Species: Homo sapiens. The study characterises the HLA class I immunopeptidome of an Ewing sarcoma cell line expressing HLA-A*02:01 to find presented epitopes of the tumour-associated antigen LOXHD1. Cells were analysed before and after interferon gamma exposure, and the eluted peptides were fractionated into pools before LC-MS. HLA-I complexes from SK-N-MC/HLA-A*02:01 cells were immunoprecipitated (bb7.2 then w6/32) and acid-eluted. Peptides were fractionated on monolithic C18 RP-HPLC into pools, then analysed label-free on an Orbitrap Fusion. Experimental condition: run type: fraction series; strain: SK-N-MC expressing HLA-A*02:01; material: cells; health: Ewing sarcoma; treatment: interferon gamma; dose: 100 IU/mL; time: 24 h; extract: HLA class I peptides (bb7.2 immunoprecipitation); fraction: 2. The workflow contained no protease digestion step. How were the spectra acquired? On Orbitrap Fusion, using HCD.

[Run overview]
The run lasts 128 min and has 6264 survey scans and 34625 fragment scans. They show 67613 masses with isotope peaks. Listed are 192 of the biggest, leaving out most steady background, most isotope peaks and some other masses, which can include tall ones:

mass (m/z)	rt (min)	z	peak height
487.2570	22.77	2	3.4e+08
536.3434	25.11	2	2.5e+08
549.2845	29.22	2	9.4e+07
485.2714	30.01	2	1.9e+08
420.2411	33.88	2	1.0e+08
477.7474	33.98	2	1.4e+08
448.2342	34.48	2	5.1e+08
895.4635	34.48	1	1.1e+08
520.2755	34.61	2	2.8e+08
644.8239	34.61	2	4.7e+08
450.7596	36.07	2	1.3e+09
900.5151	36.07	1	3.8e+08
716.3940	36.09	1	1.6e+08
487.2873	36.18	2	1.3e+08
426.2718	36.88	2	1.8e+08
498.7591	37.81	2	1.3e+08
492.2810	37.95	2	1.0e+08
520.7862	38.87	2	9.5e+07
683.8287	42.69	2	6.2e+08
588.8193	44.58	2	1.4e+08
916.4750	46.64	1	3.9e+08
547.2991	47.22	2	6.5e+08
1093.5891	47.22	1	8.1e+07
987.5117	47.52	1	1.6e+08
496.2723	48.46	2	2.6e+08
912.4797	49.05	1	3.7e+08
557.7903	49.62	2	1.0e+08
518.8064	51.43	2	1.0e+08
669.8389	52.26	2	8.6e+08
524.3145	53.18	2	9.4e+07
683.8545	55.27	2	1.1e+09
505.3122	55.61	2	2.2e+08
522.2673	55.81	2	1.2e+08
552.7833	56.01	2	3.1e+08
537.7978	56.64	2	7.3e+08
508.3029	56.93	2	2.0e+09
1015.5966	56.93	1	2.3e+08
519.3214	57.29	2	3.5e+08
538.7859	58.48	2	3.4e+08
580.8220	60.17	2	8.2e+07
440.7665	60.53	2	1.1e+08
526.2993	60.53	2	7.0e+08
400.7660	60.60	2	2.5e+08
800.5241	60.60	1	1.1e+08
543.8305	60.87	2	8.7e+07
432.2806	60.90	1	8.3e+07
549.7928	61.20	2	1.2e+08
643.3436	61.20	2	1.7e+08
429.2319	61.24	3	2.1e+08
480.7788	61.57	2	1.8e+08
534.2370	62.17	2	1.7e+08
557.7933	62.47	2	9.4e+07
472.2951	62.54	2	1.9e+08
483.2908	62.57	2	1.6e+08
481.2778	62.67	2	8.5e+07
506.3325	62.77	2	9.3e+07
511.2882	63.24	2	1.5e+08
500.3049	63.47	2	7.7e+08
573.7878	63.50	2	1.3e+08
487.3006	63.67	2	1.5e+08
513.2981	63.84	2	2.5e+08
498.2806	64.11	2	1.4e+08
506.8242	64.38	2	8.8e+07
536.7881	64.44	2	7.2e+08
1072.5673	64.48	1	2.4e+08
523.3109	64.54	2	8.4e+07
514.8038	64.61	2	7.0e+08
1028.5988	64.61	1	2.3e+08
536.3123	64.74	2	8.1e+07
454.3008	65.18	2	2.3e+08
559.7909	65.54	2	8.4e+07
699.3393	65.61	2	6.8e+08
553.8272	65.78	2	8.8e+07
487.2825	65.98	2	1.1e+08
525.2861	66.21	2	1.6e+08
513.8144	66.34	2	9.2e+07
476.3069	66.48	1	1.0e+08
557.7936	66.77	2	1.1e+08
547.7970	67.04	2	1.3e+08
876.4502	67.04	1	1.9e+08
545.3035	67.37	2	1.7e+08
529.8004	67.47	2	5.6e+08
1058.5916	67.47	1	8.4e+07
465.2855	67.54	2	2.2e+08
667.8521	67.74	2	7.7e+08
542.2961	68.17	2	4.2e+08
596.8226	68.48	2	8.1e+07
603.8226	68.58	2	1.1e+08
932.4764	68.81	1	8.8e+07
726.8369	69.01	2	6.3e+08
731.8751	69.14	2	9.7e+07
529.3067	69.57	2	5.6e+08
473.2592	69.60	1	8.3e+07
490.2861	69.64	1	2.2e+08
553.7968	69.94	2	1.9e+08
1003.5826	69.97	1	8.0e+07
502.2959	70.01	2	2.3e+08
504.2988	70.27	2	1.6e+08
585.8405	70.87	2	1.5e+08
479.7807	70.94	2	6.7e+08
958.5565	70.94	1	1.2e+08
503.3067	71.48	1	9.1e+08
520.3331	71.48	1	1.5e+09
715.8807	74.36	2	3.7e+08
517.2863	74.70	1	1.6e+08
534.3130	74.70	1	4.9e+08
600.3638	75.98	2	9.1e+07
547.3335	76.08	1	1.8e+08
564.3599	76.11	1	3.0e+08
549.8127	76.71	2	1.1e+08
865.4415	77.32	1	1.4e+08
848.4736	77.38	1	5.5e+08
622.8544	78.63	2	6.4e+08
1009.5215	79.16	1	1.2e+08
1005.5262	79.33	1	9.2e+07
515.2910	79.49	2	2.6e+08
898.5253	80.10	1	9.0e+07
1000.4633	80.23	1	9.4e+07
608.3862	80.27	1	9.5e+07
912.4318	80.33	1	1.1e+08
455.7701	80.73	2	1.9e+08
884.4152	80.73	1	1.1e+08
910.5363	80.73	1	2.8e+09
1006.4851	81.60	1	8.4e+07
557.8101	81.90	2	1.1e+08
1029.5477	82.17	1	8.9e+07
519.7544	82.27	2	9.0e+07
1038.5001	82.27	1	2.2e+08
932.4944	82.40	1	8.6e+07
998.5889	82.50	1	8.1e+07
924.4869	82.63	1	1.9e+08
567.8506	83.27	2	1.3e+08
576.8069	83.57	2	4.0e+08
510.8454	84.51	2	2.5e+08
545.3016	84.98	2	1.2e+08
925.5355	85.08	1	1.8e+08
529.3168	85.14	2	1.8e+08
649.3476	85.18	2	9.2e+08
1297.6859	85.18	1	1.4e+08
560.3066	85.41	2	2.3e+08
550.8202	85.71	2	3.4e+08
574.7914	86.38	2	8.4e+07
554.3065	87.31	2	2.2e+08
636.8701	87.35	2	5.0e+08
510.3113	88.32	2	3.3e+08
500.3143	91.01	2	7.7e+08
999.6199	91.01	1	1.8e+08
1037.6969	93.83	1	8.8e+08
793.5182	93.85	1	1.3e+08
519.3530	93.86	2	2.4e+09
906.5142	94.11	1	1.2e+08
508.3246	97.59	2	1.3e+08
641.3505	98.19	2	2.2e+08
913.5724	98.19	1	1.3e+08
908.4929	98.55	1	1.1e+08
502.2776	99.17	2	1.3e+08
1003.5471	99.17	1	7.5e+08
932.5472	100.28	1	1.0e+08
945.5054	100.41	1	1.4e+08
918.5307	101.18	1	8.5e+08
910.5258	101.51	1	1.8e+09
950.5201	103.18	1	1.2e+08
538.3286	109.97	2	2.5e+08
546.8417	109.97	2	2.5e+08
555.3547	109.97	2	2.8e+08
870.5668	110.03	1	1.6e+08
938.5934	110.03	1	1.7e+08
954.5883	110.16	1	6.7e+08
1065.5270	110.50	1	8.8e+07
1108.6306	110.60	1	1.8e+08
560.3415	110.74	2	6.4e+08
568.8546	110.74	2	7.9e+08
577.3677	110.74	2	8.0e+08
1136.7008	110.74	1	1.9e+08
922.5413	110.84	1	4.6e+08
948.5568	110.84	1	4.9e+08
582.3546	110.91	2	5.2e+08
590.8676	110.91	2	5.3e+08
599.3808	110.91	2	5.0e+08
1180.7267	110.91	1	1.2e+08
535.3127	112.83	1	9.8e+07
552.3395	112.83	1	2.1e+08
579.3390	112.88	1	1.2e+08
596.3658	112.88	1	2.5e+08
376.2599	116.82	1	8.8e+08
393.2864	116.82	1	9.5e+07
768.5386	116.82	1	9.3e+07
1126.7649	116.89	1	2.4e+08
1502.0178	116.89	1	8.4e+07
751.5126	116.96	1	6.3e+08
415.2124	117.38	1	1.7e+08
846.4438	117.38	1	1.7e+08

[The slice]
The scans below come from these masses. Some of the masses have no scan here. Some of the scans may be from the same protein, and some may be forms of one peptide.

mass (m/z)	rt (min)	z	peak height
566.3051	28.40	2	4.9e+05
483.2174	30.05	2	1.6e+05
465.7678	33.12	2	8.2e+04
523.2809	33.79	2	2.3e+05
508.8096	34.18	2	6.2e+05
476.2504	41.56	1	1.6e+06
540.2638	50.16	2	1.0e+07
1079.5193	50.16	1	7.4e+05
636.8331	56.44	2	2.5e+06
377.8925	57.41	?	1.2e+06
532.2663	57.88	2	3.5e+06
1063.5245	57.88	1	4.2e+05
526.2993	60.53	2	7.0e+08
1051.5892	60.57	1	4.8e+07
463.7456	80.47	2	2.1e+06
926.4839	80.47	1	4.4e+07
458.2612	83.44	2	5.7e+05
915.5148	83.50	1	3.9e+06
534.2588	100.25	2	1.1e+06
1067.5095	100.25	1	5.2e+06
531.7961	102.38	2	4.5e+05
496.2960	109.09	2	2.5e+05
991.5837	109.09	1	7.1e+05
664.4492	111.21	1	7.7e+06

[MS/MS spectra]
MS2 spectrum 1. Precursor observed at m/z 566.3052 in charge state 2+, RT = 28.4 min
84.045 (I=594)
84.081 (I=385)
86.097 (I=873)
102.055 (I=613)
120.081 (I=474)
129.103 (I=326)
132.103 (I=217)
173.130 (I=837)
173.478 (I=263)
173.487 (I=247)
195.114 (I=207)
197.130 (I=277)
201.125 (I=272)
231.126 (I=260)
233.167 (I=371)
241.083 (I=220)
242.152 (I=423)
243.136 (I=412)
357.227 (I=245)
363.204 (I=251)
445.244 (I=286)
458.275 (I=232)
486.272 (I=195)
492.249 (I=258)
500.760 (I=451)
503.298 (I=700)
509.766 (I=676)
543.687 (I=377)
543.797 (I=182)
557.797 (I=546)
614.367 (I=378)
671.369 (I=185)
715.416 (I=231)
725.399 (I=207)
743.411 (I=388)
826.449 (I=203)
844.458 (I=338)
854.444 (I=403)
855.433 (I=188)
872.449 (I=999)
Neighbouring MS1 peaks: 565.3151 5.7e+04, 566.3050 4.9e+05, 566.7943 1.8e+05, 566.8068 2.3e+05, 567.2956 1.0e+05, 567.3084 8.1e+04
Peak labels: y(1)+ +L at 132.103, b(2)+ +SL at 201.125, b(3)+ +R at 357.227, b(4)+ +E at 486.272, b(5)+ +K at 614.367, b(6)+ +E at 743.411, b(7)+ +E at 872.449, b(8)++ +Q at 500.760, y(2)-H2O+ at 242.152, y(2)-NH3+ at 243.136, b(6)-H2O+ at 725.399, b(6)-H2O++ at 363.204, b(7)-H2O+ at 854.444, b(7)-NH3+ at 855.433, b(8)-NH3++ at 492.249, a(2)+ at 173.130, a(4)+ at 458.275, a(6)+ at 715.416, a(7)+ at 844.458, p-NH3++ at 557.797, imm(E-H2O) at 84.045, imm(K-NH3) at 84.081, imm(L/I) at 86.097, imm(E) at 102.055
Best hit: SLREKEEQL
How sure: 0.98
Lower-ranked matches: -
Protein: Leucine zipper putative tumor suppressor 3 (LZTS3, O60299)

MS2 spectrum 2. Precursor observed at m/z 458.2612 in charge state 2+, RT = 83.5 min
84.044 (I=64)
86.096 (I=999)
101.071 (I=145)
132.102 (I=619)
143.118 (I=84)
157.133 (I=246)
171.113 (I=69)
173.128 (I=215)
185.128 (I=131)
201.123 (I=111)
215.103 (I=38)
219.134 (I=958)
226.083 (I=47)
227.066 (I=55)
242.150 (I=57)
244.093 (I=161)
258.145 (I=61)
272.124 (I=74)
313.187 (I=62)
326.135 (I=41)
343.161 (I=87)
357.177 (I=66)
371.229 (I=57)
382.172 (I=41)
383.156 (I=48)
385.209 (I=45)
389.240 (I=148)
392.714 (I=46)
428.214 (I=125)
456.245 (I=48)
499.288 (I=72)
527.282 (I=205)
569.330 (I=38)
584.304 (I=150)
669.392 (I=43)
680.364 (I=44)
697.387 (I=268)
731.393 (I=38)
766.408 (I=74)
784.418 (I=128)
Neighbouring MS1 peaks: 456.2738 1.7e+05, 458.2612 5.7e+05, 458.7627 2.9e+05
Peak labels: y(1)+ +L at 132.102, y(2)+ +S at 219.134, y(4)+ +GI at 389.240, y(7)+ +QDV at 731.393, b(2)+ +AL at 185.128, b(3)+ +Q at 313.187, b(4)+ +D at 428.214, b(5)+ +V at 527.282, b(6)+ +G at 584.304, b(7)+ +I at 697.387, b(8)+ +S at 784.418, y(2)-H2O+ at 201.123, y(4)-H2O+ at 371.229, b(7)-NH3+ at 680.364, b(8)-H2O+ at 766.408, a(2)+ at 157.133, a(5)+ at 499.288, a(7)+ at 669.392, internal-GI-CO at 143.118, internal-GI at 171.113, internal-DV at 215.103, internal-LQ at 242.150, internal-QD at 244.093, internal-GIS at 258.145, internal-DVG at 272.124, internal-QDV at 343.161, internal-LQD at 357.177, internal-DVGI at 385.209, internal-LQDV at 456.245, imm(Q-NH3) at 84.044, imm(L/I) at 86.096, imm(Q) at 101.071
Best hit: ALQDVGISL
How sure: 0.99
Lower-ranked matches: -
Protein: Intermembrane lipid transfer protein VPS13A (VPS13A, Q96RL7)

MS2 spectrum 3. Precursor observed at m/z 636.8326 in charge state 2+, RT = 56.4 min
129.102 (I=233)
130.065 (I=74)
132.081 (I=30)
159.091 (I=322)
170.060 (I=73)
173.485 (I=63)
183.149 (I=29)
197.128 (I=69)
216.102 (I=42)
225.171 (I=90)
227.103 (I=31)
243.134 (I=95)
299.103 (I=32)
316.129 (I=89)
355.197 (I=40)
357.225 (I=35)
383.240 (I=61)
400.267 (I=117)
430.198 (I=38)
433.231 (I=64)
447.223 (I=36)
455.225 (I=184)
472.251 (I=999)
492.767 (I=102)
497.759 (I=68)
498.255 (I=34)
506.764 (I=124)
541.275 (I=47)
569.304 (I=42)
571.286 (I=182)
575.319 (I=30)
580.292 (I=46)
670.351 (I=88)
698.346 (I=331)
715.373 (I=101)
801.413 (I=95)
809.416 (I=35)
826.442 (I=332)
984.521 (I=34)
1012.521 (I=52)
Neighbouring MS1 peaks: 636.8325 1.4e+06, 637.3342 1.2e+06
Peak labels: y(3)+ +WEI at 447.223, y(4)+ +K at 575.319, y(6)+ +PE at 801.413, b(3)+ +RIS at 357.225, b(4)+ +D at 472.251, b(5)+ +P at 569.304, b(6)+ +E at 698.346, b(7)+ +K at 826.442, b(8)+ +W at 1012.521, b(8)++ at 506.764, b(9)++ +E at 571.286, y(2)-H2O+ at 243.134, b(4)-NH3+ at 455.225, b(7)-NH3+ at 809.416, b(8)-H2O++ at 497.759, b(8)-NH3++ at 498.255, a(6)+ at 670.351, a(8)+ at 984.521, internal-PE at 227.103, internal-WE at 316.129, internal-PEK at 355.197, internal-PEKW at 541.275, imm(W) at 159.091
Best hit: RISDPEKWEI
How sure: 0.99
Lower-ranked matches: -
Protein: ATP-dependent RNA helicase DHX8 (DHX8, Q14562)

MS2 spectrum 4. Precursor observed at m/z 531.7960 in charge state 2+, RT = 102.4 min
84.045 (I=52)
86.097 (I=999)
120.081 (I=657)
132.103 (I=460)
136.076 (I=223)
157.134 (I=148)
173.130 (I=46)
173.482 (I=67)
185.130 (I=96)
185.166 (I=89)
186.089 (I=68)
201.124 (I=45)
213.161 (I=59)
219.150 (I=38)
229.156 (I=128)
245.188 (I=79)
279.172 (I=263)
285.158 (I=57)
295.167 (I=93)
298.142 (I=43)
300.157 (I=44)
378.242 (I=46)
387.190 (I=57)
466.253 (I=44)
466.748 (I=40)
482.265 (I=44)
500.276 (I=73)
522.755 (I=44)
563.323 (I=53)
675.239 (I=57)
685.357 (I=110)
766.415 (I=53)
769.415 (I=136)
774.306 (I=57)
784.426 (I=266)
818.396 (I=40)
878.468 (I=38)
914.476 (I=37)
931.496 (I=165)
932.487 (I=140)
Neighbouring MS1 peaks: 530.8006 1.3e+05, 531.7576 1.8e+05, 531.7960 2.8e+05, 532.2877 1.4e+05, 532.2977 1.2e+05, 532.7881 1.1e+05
Peak labels: y(1)+ +I at 132.103, y(2)+ +F at 279.172, y(3)+ +V at 378.242, y(5)+ +GQ at 563.323, y(8)+ +DSL at 878.468, b(2)+ +AL at 185.130, b(3)+ +D at 300.157, b(4)+ +S at 387.190, b(5)+ +L at 500.276, b(7)+ +GQ at 685.357, b(8)+ +V at 784.426, b(9)+ +F at 931.496, b(5)-H2O+ at 482.265, b(8)-H2O+ at 766.415, b(9)-NH3+ at 914.476, a(2)+ at 157.134, internal-SL-CO at 173.130, internal-GQ at 186.089, internal-SL at 201.124, internal-GQV at 285.158, imm(Q-NH3) at 84.045, imm(L/I) at 86.097, imm(F) at 120.081
Best hit: ALDSLGQVFI
How sure: 0.99
Lower-ranked matches: -
Protein: Tectonin beta-propeller repeat-containing protein 2 (TECPR2, O15040)

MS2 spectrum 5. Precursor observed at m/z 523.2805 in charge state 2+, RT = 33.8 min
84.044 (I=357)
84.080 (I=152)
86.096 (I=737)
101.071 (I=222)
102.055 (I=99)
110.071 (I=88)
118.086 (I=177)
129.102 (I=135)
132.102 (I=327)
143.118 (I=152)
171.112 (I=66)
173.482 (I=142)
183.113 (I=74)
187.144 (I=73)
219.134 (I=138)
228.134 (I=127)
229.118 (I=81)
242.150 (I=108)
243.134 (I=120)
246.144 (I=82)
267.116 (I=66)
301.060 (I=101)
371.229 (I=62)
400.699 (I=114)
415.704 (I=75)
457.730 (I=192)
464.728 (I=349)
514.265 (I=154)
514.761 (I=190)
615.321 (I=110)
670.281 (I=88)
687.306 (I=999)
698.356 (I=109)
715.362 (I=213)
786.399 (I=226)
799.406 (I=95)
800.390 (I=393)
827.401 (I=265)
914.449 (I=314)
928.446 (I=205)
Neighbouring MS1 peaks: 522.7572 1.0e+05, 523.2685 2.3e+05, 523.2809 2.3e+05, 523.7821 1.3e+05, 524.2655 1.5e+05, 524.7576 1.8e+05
Peak labels: y(1)+ +L at 132.102, b(3)+ +KLE at 371.229, b(6)+ +QSE at 715.362, b(7)+ +A at 786.399, b(8)+ +Q at 914.449, b(8)++ at 457.730, y(2)-H2O+ at 242.150, y(2)-NH3+ at 243.134, p-NH3++ at 514.761, imm(E-H2O) at 84.044, imm(K-NH3) at 84.080, imm(L/I) at 86.096, imm(Q) at 101.071, imm(E) at 102.055
Best hit: KLEQSEAQL
How sure: 0.98
Lower-ranked matches: -
Protein: COP9 signalosome complex subunit 5 (COPS5, Q92905)

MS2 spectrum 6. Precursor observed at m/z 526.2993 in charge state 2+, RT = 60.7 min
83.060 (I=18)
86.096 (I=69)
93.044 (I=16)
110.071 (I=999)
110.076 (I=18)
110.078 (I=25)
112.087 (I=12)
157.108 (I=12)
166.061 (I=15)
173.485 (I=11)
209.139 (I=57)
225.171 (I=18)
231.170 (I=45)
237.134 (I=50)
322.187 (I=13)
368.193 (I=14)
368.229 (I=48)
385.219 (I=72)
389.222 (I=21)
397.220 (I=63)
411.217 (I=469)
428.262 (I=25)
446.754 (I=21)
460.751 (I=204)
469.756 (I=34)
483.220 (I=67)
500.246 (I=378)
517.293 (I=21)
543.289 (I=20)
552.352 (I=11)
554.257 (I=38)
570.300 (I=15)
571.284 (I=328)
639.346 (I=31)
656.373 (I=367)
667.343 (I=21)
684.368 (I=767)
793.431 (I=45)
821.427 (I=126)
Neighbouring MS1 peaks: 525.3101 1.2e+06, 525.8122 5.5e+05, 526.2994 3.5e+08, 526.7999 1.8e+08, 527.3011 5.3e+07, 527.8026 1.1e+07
Peak labels: y(2)+ +VL at 231.170, y(3)+ +H at 368.229, y(5)+ +AI at 552.352, b(3)+ +RLD at 385.219, b(4)+ +D at 500.246, b(5)+ +A at 571.284, b(6)+ +I at 684.368, b(7)+ +H at 821.427, b(7)++ at 411.217, b(8)++ +V at 460.751, b(3)-NH3+ at 368.193, b(4)-NH3+ at 483.220, b(5)-NH3+ at 554.257, b(6)-NH3+ at 667.343, a(5)+ at 543.289, a(6)+ at 656.373, a(7)+ at 793.431, p-H2O++ at 517.293, internal-HV-CO at 209.139, internal-HV at 237.134, internal-AIH at 322.187, imm(L/I) at 86.096, imm(H) at 110.071, imm(R-NH3) at 112.087
Best hit: RLDDAIHVL
How sure: 0.99
Lower-ranked matches: -
Protein: Transcription factor 12 (TCF12, Q99081) (or a close relative)

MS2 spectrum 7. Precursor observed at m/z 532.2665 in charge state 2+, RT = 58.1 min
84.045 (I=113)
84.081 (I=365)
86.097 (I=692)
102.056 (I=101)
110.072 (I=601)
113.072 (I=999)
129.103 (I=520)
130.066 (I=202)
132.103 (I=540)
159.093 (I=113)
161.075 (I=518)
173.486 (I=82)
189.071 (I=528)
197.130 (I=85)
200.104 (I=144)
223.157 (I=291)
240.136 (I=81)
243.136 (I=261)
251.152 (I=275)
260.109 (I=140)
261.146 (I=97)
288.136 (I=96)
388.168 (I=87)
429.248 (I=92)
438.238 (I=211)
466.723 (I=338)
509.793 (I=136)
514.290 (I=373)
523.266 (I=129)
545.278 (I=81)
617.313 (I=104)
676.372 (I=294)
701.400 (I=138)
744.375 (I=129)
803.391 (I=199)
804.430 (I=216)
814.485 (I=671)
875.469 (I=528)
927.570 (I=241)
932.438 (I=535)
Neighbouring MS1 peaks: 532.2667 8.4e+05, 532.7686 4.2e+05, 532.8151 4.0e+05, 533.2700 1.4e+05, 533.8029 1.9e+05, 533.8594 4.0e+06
Peak labels: y(1)+ +L at 132.103, y(2)+ +E at 261.146, y(5)+ +KTW at 676.372, y(6)+ +Q at 804.430, y(7)+ +A at 875.469, y(7)++ at 438.238, b(2)+ +GM at 189.071, b(3)+ +A at 260.109, b(4)+ +Q at 388.168, b(6)+ +KT at 617.313, b(7)+ +W at 803.391, b(8)+ +E at 932.438, b(8)++ at 466.723, y(2)-H2O+ at 243.136, a(2)+ at 161.075, p-H2O++ at 523.266, internal-AQ at 200.104, internal-TW at 288.136, internal-AQKT at 429.248, internal-KTWE at 545.278, imm(E-H2O) at 84.045, imm(K-NH3) at 84.081, imm(L/I) at 86.097, imm(E) at 102.056, imm(W) at 159.093
Best hit: GMAQKTWEL
How sure: 0.99
Lower-ranked matches: -
Protein: COP9 signalosome complex subunit 5 (COPS5, Q92905)

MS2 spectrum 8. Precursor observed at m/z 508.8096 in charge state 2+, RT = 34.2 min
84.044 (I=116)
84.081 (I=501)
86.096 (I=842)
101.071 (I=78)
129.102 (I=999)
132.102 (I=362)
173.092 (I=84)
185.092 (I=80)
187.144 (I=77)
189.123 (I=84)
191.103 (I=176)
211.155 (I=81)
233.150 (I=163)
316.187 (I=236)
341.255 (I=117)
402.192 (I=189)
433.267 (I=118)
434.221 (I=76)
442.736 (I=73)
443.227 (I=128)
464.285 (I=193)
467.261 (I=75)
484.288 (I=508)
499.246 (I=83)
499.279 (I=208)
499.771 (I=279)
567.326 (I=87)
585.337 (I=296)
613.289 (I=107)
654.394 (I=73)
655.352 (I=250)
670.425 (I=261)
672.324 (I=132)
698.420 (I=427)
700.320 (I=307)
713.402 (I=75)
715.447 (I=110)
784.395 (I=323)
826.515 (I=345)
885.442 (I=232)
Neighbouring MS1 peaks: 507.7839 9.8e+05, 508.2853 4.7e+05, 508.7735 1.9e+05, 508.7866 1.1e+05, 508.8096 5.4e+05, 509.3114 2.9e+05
Peak labels: y(2)+ +TA at 191.103, b(5)+ at 585.337, b(6)+ +L at 698.420, b(7)+ +K at 826.515, b(8)++ +T at 464.285, y(2)-H2O+ at 173.092, y(6)-NH3+ at 670.425, b(5)-H2O+ at 567.326, a(2)+ at 187.144, internal-VLK at 341.255, internal-LDRV at 484.288, imm(K-NH3) at 84.081, imm(L/I) at 86.096
Best hit: TLDRVLKTA
How sure: 0.85
Lower-ranked matches: -
Protein: Zinc finger CCHC domain-containing protein 14 (ZCCHC14, Q8WYQ9)
Another precursor seems to contribute: RMNPNSPSI (2+), giving y(1)+ at 132.102, y(3)+ at 316.187, b(3)+ at 402.192, b(4)+ at 499.246, b(5)+ at 613.289, b(6)+ at 700.320

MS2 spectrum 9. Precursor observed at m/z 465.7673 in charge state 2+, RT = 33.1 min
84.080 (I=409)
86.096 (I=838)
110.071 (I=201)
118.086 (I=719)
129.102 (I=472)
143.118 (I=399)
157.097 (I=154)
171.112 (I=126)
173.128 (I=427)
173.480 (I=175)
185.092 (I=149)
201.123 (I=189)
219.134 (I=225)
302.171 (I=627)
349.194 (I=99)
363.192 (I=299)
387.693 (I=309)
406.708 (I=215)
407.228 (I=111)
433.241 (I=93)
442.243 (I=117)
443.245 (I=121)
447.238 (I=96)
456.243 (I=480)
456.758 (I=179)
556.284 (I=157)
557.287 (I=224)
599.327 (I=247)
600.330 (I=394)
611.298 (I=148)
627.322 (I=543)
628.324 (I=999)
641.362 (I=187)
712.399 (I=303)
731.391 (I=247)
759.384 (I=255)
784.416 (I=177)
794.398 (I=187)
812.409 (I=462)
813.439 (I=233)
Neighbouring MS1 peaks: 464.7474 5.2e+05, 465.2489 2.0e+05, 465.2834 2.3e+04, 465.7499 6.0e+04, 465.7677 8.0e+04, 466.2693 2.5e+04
Peak labels: y(1)+ +V at 118.086, y(2)+ +T at 219.134, b(6)+ at 641.362, b(7)+ +A at 712.399, b(8)+ +T at 813.439, b(8)++ at 407.228, y(2)-H2O+ at 201.123, y(8)-H2O+ at 784.416, p-H2O++ at 456.758, imm(K-NH3) at 84.080, imm(L/I) at 86.096
Best hit: KQALAEATV
How sure: 0.90
Lower-ranked matches: -
Protein: Intermembrane lipid transfer protein VPS13A (VPS13A, Q96RL7)
Another precursor seems to contribute: GLDRNAPSV (2+), giving b(2)+ at 171.112, y(3)+ at 302.171, b(4)+ at 442.243, b(5)+ at 556.284, b(6)+ at 627.322

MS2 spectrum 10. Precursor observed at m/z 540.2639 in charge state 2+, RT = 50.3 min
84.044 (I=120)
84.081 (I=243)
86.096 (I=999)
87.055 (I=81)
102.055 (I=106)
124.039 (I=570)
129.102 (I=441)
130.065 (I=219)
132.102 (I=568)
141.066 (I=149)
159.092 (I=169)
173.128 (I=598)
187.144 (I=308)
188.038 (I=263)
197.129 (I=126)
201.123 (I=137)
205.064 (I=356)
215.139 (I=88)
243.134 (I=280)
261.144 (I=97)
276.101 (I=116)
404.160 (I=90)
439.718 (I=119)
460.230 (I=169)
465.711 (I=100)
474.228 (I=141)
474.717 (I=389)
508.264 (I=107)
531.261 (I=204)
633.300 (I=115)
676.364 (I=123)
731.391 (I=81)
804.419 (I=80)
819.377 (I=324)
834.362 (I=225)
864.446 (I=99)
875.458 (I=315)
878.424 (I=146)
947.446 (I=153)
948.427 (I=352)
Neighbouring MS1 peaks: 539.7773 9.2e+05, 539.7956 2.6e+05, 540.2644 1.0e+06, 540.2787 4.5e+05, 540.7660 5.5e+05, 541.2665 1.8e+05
Compared with scan 7, the neutral mass is about 15.99 Da heavier. The peaks in common include scan 7's y(1)+, y(2)+, y(5)+, y(6)+ and y(7)+. Shifted by that mass: that scan's b(2)+ to 205.064, b(3)+ to 276.101, b(4)+ to 404.160, b(6)+ to 633.300, b(7)+ to 819.377.
Peak labels: y(1)+ +L at 132.102, y(2)+ +E at 261.144, y(5)+ +KTW at 676.364, y(6)+ +Q at 804.419, y(7)+ +A at 875.458, b(2)+ +GM(ox) at 205.064, b(3)+ +A at 276.101, b(4)+ +Q at 404.160, b(6)+ +KT at 633.300, b(7)+ +W at 819.377, b(8)+ +E at 948.427, b(8)++ at 474.717, y(2)-H2O+ at 243.134, b(2)-CH4SO+ at 141.066, b(8)-H2O++ at 465.711, p-CH4SO++ at 508.264, p-H2O++ at 531.261, imm(E-H2O) at 84.044, imm(K-NH3) at 84.081, imm(L/I) at 86.096, imm(E) at 102.055, imm(W) at 159.092
Best hit: GM(ox)AQKTWEL
How sure: 0.99
Lower-ranked matches: -
Protein: COP9 signalosome complex subunit 5 (COPS5, Q92905)
Another precursor seems to contribute: SLM(ox)EDKNLL (2+), giving b(2)+ at 201.123, y(6)+ at 731.391, b(7)+ at 834.362, y(7)+ at 878.424, b(8)+ at 947.446

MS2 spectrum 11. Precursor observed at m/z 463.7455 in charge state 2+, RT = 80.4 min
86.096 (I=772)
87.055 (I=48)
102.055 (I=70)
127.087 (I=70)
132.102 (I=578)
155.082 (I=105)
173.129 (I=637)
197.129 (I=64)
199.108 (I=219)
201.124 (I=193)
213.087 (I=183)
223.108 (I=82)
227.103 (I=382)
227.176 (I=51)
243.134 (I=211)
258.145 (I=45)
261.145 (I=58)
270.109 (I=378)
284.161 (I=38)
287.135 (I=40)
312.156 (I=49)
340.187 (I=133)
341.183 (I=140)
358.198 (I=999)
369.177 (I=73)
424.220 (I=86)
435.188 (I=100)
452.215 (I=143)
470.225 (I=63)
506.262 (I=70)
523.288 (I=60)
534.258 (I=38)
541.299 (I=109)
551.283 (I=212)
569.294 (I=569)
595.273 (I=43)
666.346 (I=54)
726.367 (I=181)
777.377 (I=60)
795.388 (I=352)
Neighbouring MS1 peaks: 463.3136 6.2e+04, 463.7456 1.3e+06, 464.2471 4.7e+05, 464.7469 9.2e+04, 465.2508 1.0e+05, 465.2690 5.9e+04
Peak labels: y(1)+ +L at 132.102, y(2)+ +E at 261.145, y(3)+ +P at 358.198, y(7)+ at 726.367, b(2)+ +SL at 201.124, b(3)+ +G at 258.145, b(5)+ +PD at 470.225, b(6)+ +V at 569.294, b(7)+ +P at 666.346, b(8)+ +E at 795.388, y(2)-H2O+ at 243.134, y(3)-H2O+ at 340.187, b(5)-H2O+ at 452.215, b(6)-H2O+ at 551.283, b(8)-H2O+ at 777.377, a(2)+ at 173.129, a(6)+ at 541.299, internal-GP-CO at 127.087, internal-GP at 155.082, internal-VP at 197.129, internal-PE-CO at 199.108, internal-PD at 213.087, internal-PE at 227.103, internal-GPD at 270.109, internal-PDV at 312.156, internal-GPDV at 369.177, imm(L/I) at 86.096, imm(E) at 102.055
Best hit: SLGPDVPEL
How sure: 0.99
Lower-ranked matches: -
Protein: ATP-dependent RNA helicase DHX8 (DHX8, Q14562)

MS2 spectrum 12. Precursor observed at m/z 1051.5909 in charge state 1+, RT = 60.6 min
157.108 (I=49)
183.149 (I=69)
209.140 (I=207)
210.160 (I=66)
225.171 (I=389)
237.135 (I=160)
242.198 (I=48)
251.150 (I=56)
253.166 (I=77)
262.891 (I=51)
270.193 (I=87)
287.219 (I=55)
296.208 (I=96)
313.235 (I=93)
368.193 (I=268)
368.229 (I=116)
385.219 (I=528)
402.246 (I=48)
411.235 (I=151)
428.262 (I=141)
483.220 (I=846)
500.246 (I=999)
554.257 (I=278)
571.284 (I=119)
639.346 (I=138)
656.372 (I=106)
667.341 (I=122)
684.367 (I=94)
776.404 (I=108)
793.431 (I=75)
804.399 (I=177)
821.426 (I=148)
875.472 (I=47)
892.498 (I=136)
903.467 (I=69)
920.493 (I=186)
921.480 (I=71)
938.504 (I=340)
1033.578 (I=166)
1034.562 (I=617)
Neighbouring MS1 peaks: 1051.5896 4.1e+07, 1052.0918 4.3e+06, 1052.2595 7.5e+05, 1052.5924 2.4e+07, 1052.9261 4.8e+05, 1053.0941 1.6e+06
Same neutral mass as scan 6, in a different charge state and at about the same time. The peaks in common include scan 6's b(3)+, b(4)+, b(5)+, b(6)+, b(7)+ and y(3)+.
Peak labels: y(3)+ +HVL at 368.229, b(2)+ +RL at 270.193, b(3)+ +D at 385.219, b(4)+ +D at 500.246, b(5)+ +A at 571.284, b(6)+ +I at 684.367, b(7)+ +H at 821.426, b(8)+ +V at 920.493, b(4)-NH3+ at 483.220, b(5)-NH3+ at 554.257, b(6)-NH3+ at 667.341, b(7)-NH3+ at 804.399, b(8)-NH3+ at 903.467, a(2)+ at 242.198, a(6)+ at 656.372, a(7)+ at 793.431, a(8)+ at 892.498, p-H2O+ at 1033.578, p-NH3+ at 1034.562, internal-HV-CO at 209.140, internal-HV at 237.135, internal-IH at 251.150
Best hit: RLDDAIHVL
How sure: 0.99
Lower-ranked matches: -
Protein: Transcription factor 12 (TCF12, Q99081) (or a close relative)

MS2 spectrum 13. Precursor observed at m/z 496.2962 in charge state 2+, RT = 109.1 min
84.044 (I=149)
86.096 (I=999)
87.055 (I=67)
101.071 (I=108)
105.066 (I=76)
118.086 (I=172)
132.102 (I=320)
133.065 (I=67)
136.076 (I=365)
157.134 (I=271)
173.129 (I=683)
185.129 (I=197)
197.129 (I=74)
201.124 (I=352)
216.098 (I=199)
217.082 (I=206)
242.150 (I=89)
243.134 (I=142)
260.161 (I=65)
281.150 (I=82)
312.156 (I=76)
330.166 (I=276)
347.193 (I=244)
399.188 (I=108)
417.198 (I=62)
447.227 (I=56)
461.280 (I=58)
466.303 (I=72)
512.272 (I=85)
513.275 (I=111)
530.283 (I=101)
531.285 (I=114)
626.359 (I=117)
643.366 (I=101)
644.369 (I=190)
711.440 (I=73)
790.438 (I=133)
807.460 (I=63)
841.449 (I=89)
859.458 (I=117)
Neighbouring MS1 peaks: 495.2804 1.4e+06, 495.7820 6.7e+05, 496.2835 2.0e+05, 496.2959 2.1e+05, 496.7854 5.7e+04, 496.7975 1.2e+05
Peak labels: y(1)+ +V at 118.086, y(2)+ +Y at 281.150, y(7)+ at 807.460, b(2)+ +AI at 185.129, b(7)+ at 711.440, y(7)-NH3+ at 790.438, b(5)-H2O+ at 466.303, a(2)+ at 157.134, imm(L/I) at 86.096, imm(N) at 87.055, imm(Y) at 136.076
Best hit: AIVSILNYV
How sure: 0.90
Lower-ranked matches: -
Protein: Protein mono-ADP-ribosyltransferase PARP9 (PARP9, Q8IXQ6)

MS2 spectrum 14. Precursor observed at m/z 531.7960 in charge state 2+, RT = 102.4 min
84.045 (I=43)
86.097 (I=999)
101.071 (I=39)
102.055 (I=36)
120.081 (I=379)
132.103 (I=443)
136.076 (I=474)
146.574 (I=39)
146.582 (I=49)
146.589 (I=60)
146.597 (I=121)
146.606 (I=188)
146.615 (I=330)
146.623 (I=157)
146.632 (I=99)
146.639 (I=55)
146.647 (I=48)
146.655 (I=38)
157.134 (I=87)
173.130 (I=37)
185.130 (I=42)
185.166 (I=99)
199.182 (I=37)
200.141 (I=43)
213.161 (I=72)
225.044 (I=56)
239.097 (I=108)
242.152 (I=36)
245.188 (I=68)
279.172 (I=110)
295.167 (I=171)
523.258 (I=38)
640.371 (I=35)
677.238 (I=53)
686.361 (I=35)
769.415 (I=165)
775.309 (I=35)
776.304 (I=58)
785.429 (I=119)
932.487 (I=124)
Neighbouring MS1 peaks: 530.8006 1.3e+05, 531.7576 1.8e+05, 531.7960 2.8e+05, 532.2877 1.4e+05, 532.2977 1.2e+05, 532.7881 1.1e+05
Same precursor as scan 4 and at about the same time. Shared peaks include that scan's b(2)+, y(1)+ and y(2)+.
Peak labels: y(1)+ +I at 132.103, y(2)+ +F at 279.172, b(2)+ +AL at 185.130, a(2)+ at 157.134, imm(Q-NH3) at 84.045, imm(L/I) at 86.097, imm(Q) at 101.071, imm(F) at 120.081
Best hit: ALDSLGQVFI
How sure: 0.85
Lower-ranked matches: -
Protein: Tectonin beta-propeller repeat-containing protein 2 (TECPR2, O15040)

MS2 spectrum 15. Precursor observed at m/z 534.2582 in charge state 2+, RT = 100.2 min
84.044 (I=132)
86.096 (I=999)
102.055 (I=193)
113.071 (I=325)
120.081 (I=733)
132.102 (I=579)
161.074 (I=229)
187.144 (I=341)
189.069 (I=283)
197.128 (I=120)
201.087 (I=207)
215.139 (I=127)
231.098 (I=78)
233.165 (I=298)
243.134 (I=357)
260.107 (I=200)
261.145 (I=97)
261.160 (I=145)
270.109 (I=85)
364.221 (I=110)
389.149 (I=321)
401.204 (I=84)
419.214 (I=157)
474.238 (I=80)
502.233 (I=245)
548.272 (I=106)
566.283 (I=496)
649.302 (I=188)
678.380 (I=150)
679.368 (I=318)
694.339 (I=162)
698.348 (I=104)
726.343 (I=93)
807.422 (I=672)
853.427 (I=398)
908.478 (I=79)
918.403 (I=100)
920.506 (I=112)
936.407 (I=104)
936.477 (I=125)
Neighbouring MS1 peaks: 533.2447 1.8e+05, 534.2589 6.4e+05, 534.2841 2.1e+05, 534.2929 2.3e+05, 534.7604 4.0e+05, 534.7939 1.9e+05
Peak labels: y(1)+ +L at 132.102, y(2)+ +E at 261.145, y(4)+ +GT at 419.214, y(5)+ +F at 566.283, y(6)+ +I at 679.368, b(2)+ +GM at 189.069, b(3)+ +A at 260.107, b(4)+ +E at 389.149, b(5)+ +I at 502.233, b(6)+ +F at 649.302, b(9)+ +GTE at 936.407, y(2)-H2O+ at 243.134, y(4)-H2O+ at 401.204, y(5)-H2O+ at 548.272, b(9)-H2O+ at 918.403, a(2)+ at 161.074, a(5)+ at 474.238, internal-AE at 201.087, internal-TE at 231.098, internal-IF-CO at 233.165, internal-IF at 261.160, imm(E-H2O) at 84.044, imm(L/I) at 86.096, imm(E) at 102.055, imm(F) at 120.081
Best hit: GMAEIFGTEL
How sure: 0.99
Lower-ranked matches: -
Protein: Polyribonucleotide 5'-hydroxyl-kinase Clp1 (CLP1, Q92989)

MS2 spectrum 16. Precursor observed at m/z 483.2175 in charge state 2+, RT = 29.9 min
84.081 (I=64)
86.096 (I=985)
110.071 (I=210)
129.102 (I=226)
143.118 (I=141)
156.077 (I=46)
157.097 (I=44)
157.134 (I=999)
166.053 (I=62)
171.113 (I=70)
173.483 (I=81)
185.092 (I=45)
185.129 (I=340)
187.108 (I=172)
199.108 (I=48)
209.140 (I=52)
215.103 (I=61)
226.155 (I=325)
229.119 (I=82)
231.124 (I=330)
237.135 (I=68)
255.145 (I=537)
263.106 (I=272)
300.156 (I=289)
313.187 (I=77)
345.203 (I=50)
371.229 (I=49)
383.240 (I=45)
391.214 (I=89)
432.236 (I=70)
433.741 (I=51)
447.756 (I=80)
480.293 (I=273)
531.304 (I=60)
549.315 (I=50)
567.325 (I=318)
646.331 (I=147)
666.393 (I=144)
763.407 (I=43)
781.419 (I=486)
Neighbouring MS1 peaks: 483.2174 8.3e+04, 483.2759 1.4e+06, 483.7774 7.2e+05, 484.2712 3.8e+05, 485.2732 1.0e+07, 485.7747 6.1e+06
Peak labels: y(1)+ +M(ox) at 166.053, y(2)+ +P at 263.106, b(2)+ +GL at 171.113, y(2)-CH4SO+ at 199.108, a(2)+ at 143.118, imm(L/I) at 86.096
Best hit: GLSETTNPM(ox)
How sure: 0.90
Lower-ranked matches: -
Protein: Transcription factor 12 (TCF12, Q99081)
Another precursor seems to contribute: ALDVSPKHV (2+), giving b(2)+ at 185.129, y(2)+ at 255.145, b(3)+ at 300.156, y(3)+ at 383.240, y(4)+ at 480.293, y(5)+ at 567.325, y(6)+ at 666.393, y(7)+ at 781.419

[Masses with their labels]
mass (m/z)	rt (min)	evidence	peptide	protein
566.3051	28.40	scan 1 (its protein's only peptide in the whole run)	SLREKEEQL	LZTS3 (rests on one peptide)
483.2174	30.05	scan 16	GLSETTNPM(ox)	TCF12
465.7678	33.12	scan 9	KQALAEATV	VPS13A
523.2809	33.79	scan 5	KLEQSEAQL	COPS5
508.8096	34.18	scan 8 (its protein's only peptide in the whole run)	TLDRVLKTA	ZCCHC14 (rests on one peptide)
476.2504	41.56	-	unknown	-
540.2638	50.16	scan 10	GM(ox)AQKTWEL	COPS5
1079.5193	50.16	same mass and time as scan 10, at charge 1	GM(ox)AQKTWEL	COPS5
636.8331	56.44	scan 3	RISDPEKWEI	DHX8
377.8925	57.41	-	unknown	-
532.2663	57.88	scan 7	GMAQKTWEL	COPS5
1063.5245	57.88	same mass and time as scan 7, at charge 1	GMAQKTWEL	COPS5
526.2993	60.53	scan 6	RLDDAIHVL	TCF12 (or a close relative)
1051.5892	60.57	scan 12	RLDDAIHVL	TCF12 (or a close relative)
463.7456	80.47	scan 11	SLGPDVPEL	DHX8
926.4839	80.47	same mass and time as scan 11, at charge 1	SLGPDVPEL	DHX8
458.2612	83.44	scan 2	ALQDVGISL	VPS13A
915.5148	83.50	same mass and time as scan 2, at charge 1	ALQDVGISL	VPS13A
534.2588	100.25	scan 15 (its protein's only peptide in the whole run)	GMAEIFGTEL	CLP1 (rests on one peptide)
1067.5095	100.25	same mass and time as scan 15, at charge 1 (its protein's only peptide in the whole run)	GMAEIFGTEL	CLP1 (rests on one peptide)
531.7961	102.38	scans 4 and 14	ALDSLGQVFI	TECPR2
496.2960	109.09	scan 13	AIVSILNYV	PARP9
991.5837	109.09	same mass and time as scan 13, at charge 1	AIVSILNYV	PARP9
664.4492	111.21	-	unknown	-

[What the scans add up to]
- Scans 2 and 9: 2 peptides of Intermembrane lipid transfer protein VPS13A (VPS13A, Q96RL7). These scans cover residues 1179-1187 and 2527-2535 of its 3174 residues.
- Scans 3 and 11: 2 peptides of ATP-dependent RNA helicase DHX8 (DHX8, Q14562). These scans cover residues 393-402 and 799-807 of its 1220 residues.
- Scans 5, 7 and 10: 2 peptides of COP9 signalosome complex subunit 5 (COPS5, Q92905). These scans cover residues 7-15 and 272-280 of its 334 residues.
- Scans 6, 12 and 16: 2 peptides of Transcription factor 12 (TCF12, Q99081). These scans cover residues 406-414 and 671-679 of its 682 residues. 1 of the peptides could also come from a close relative.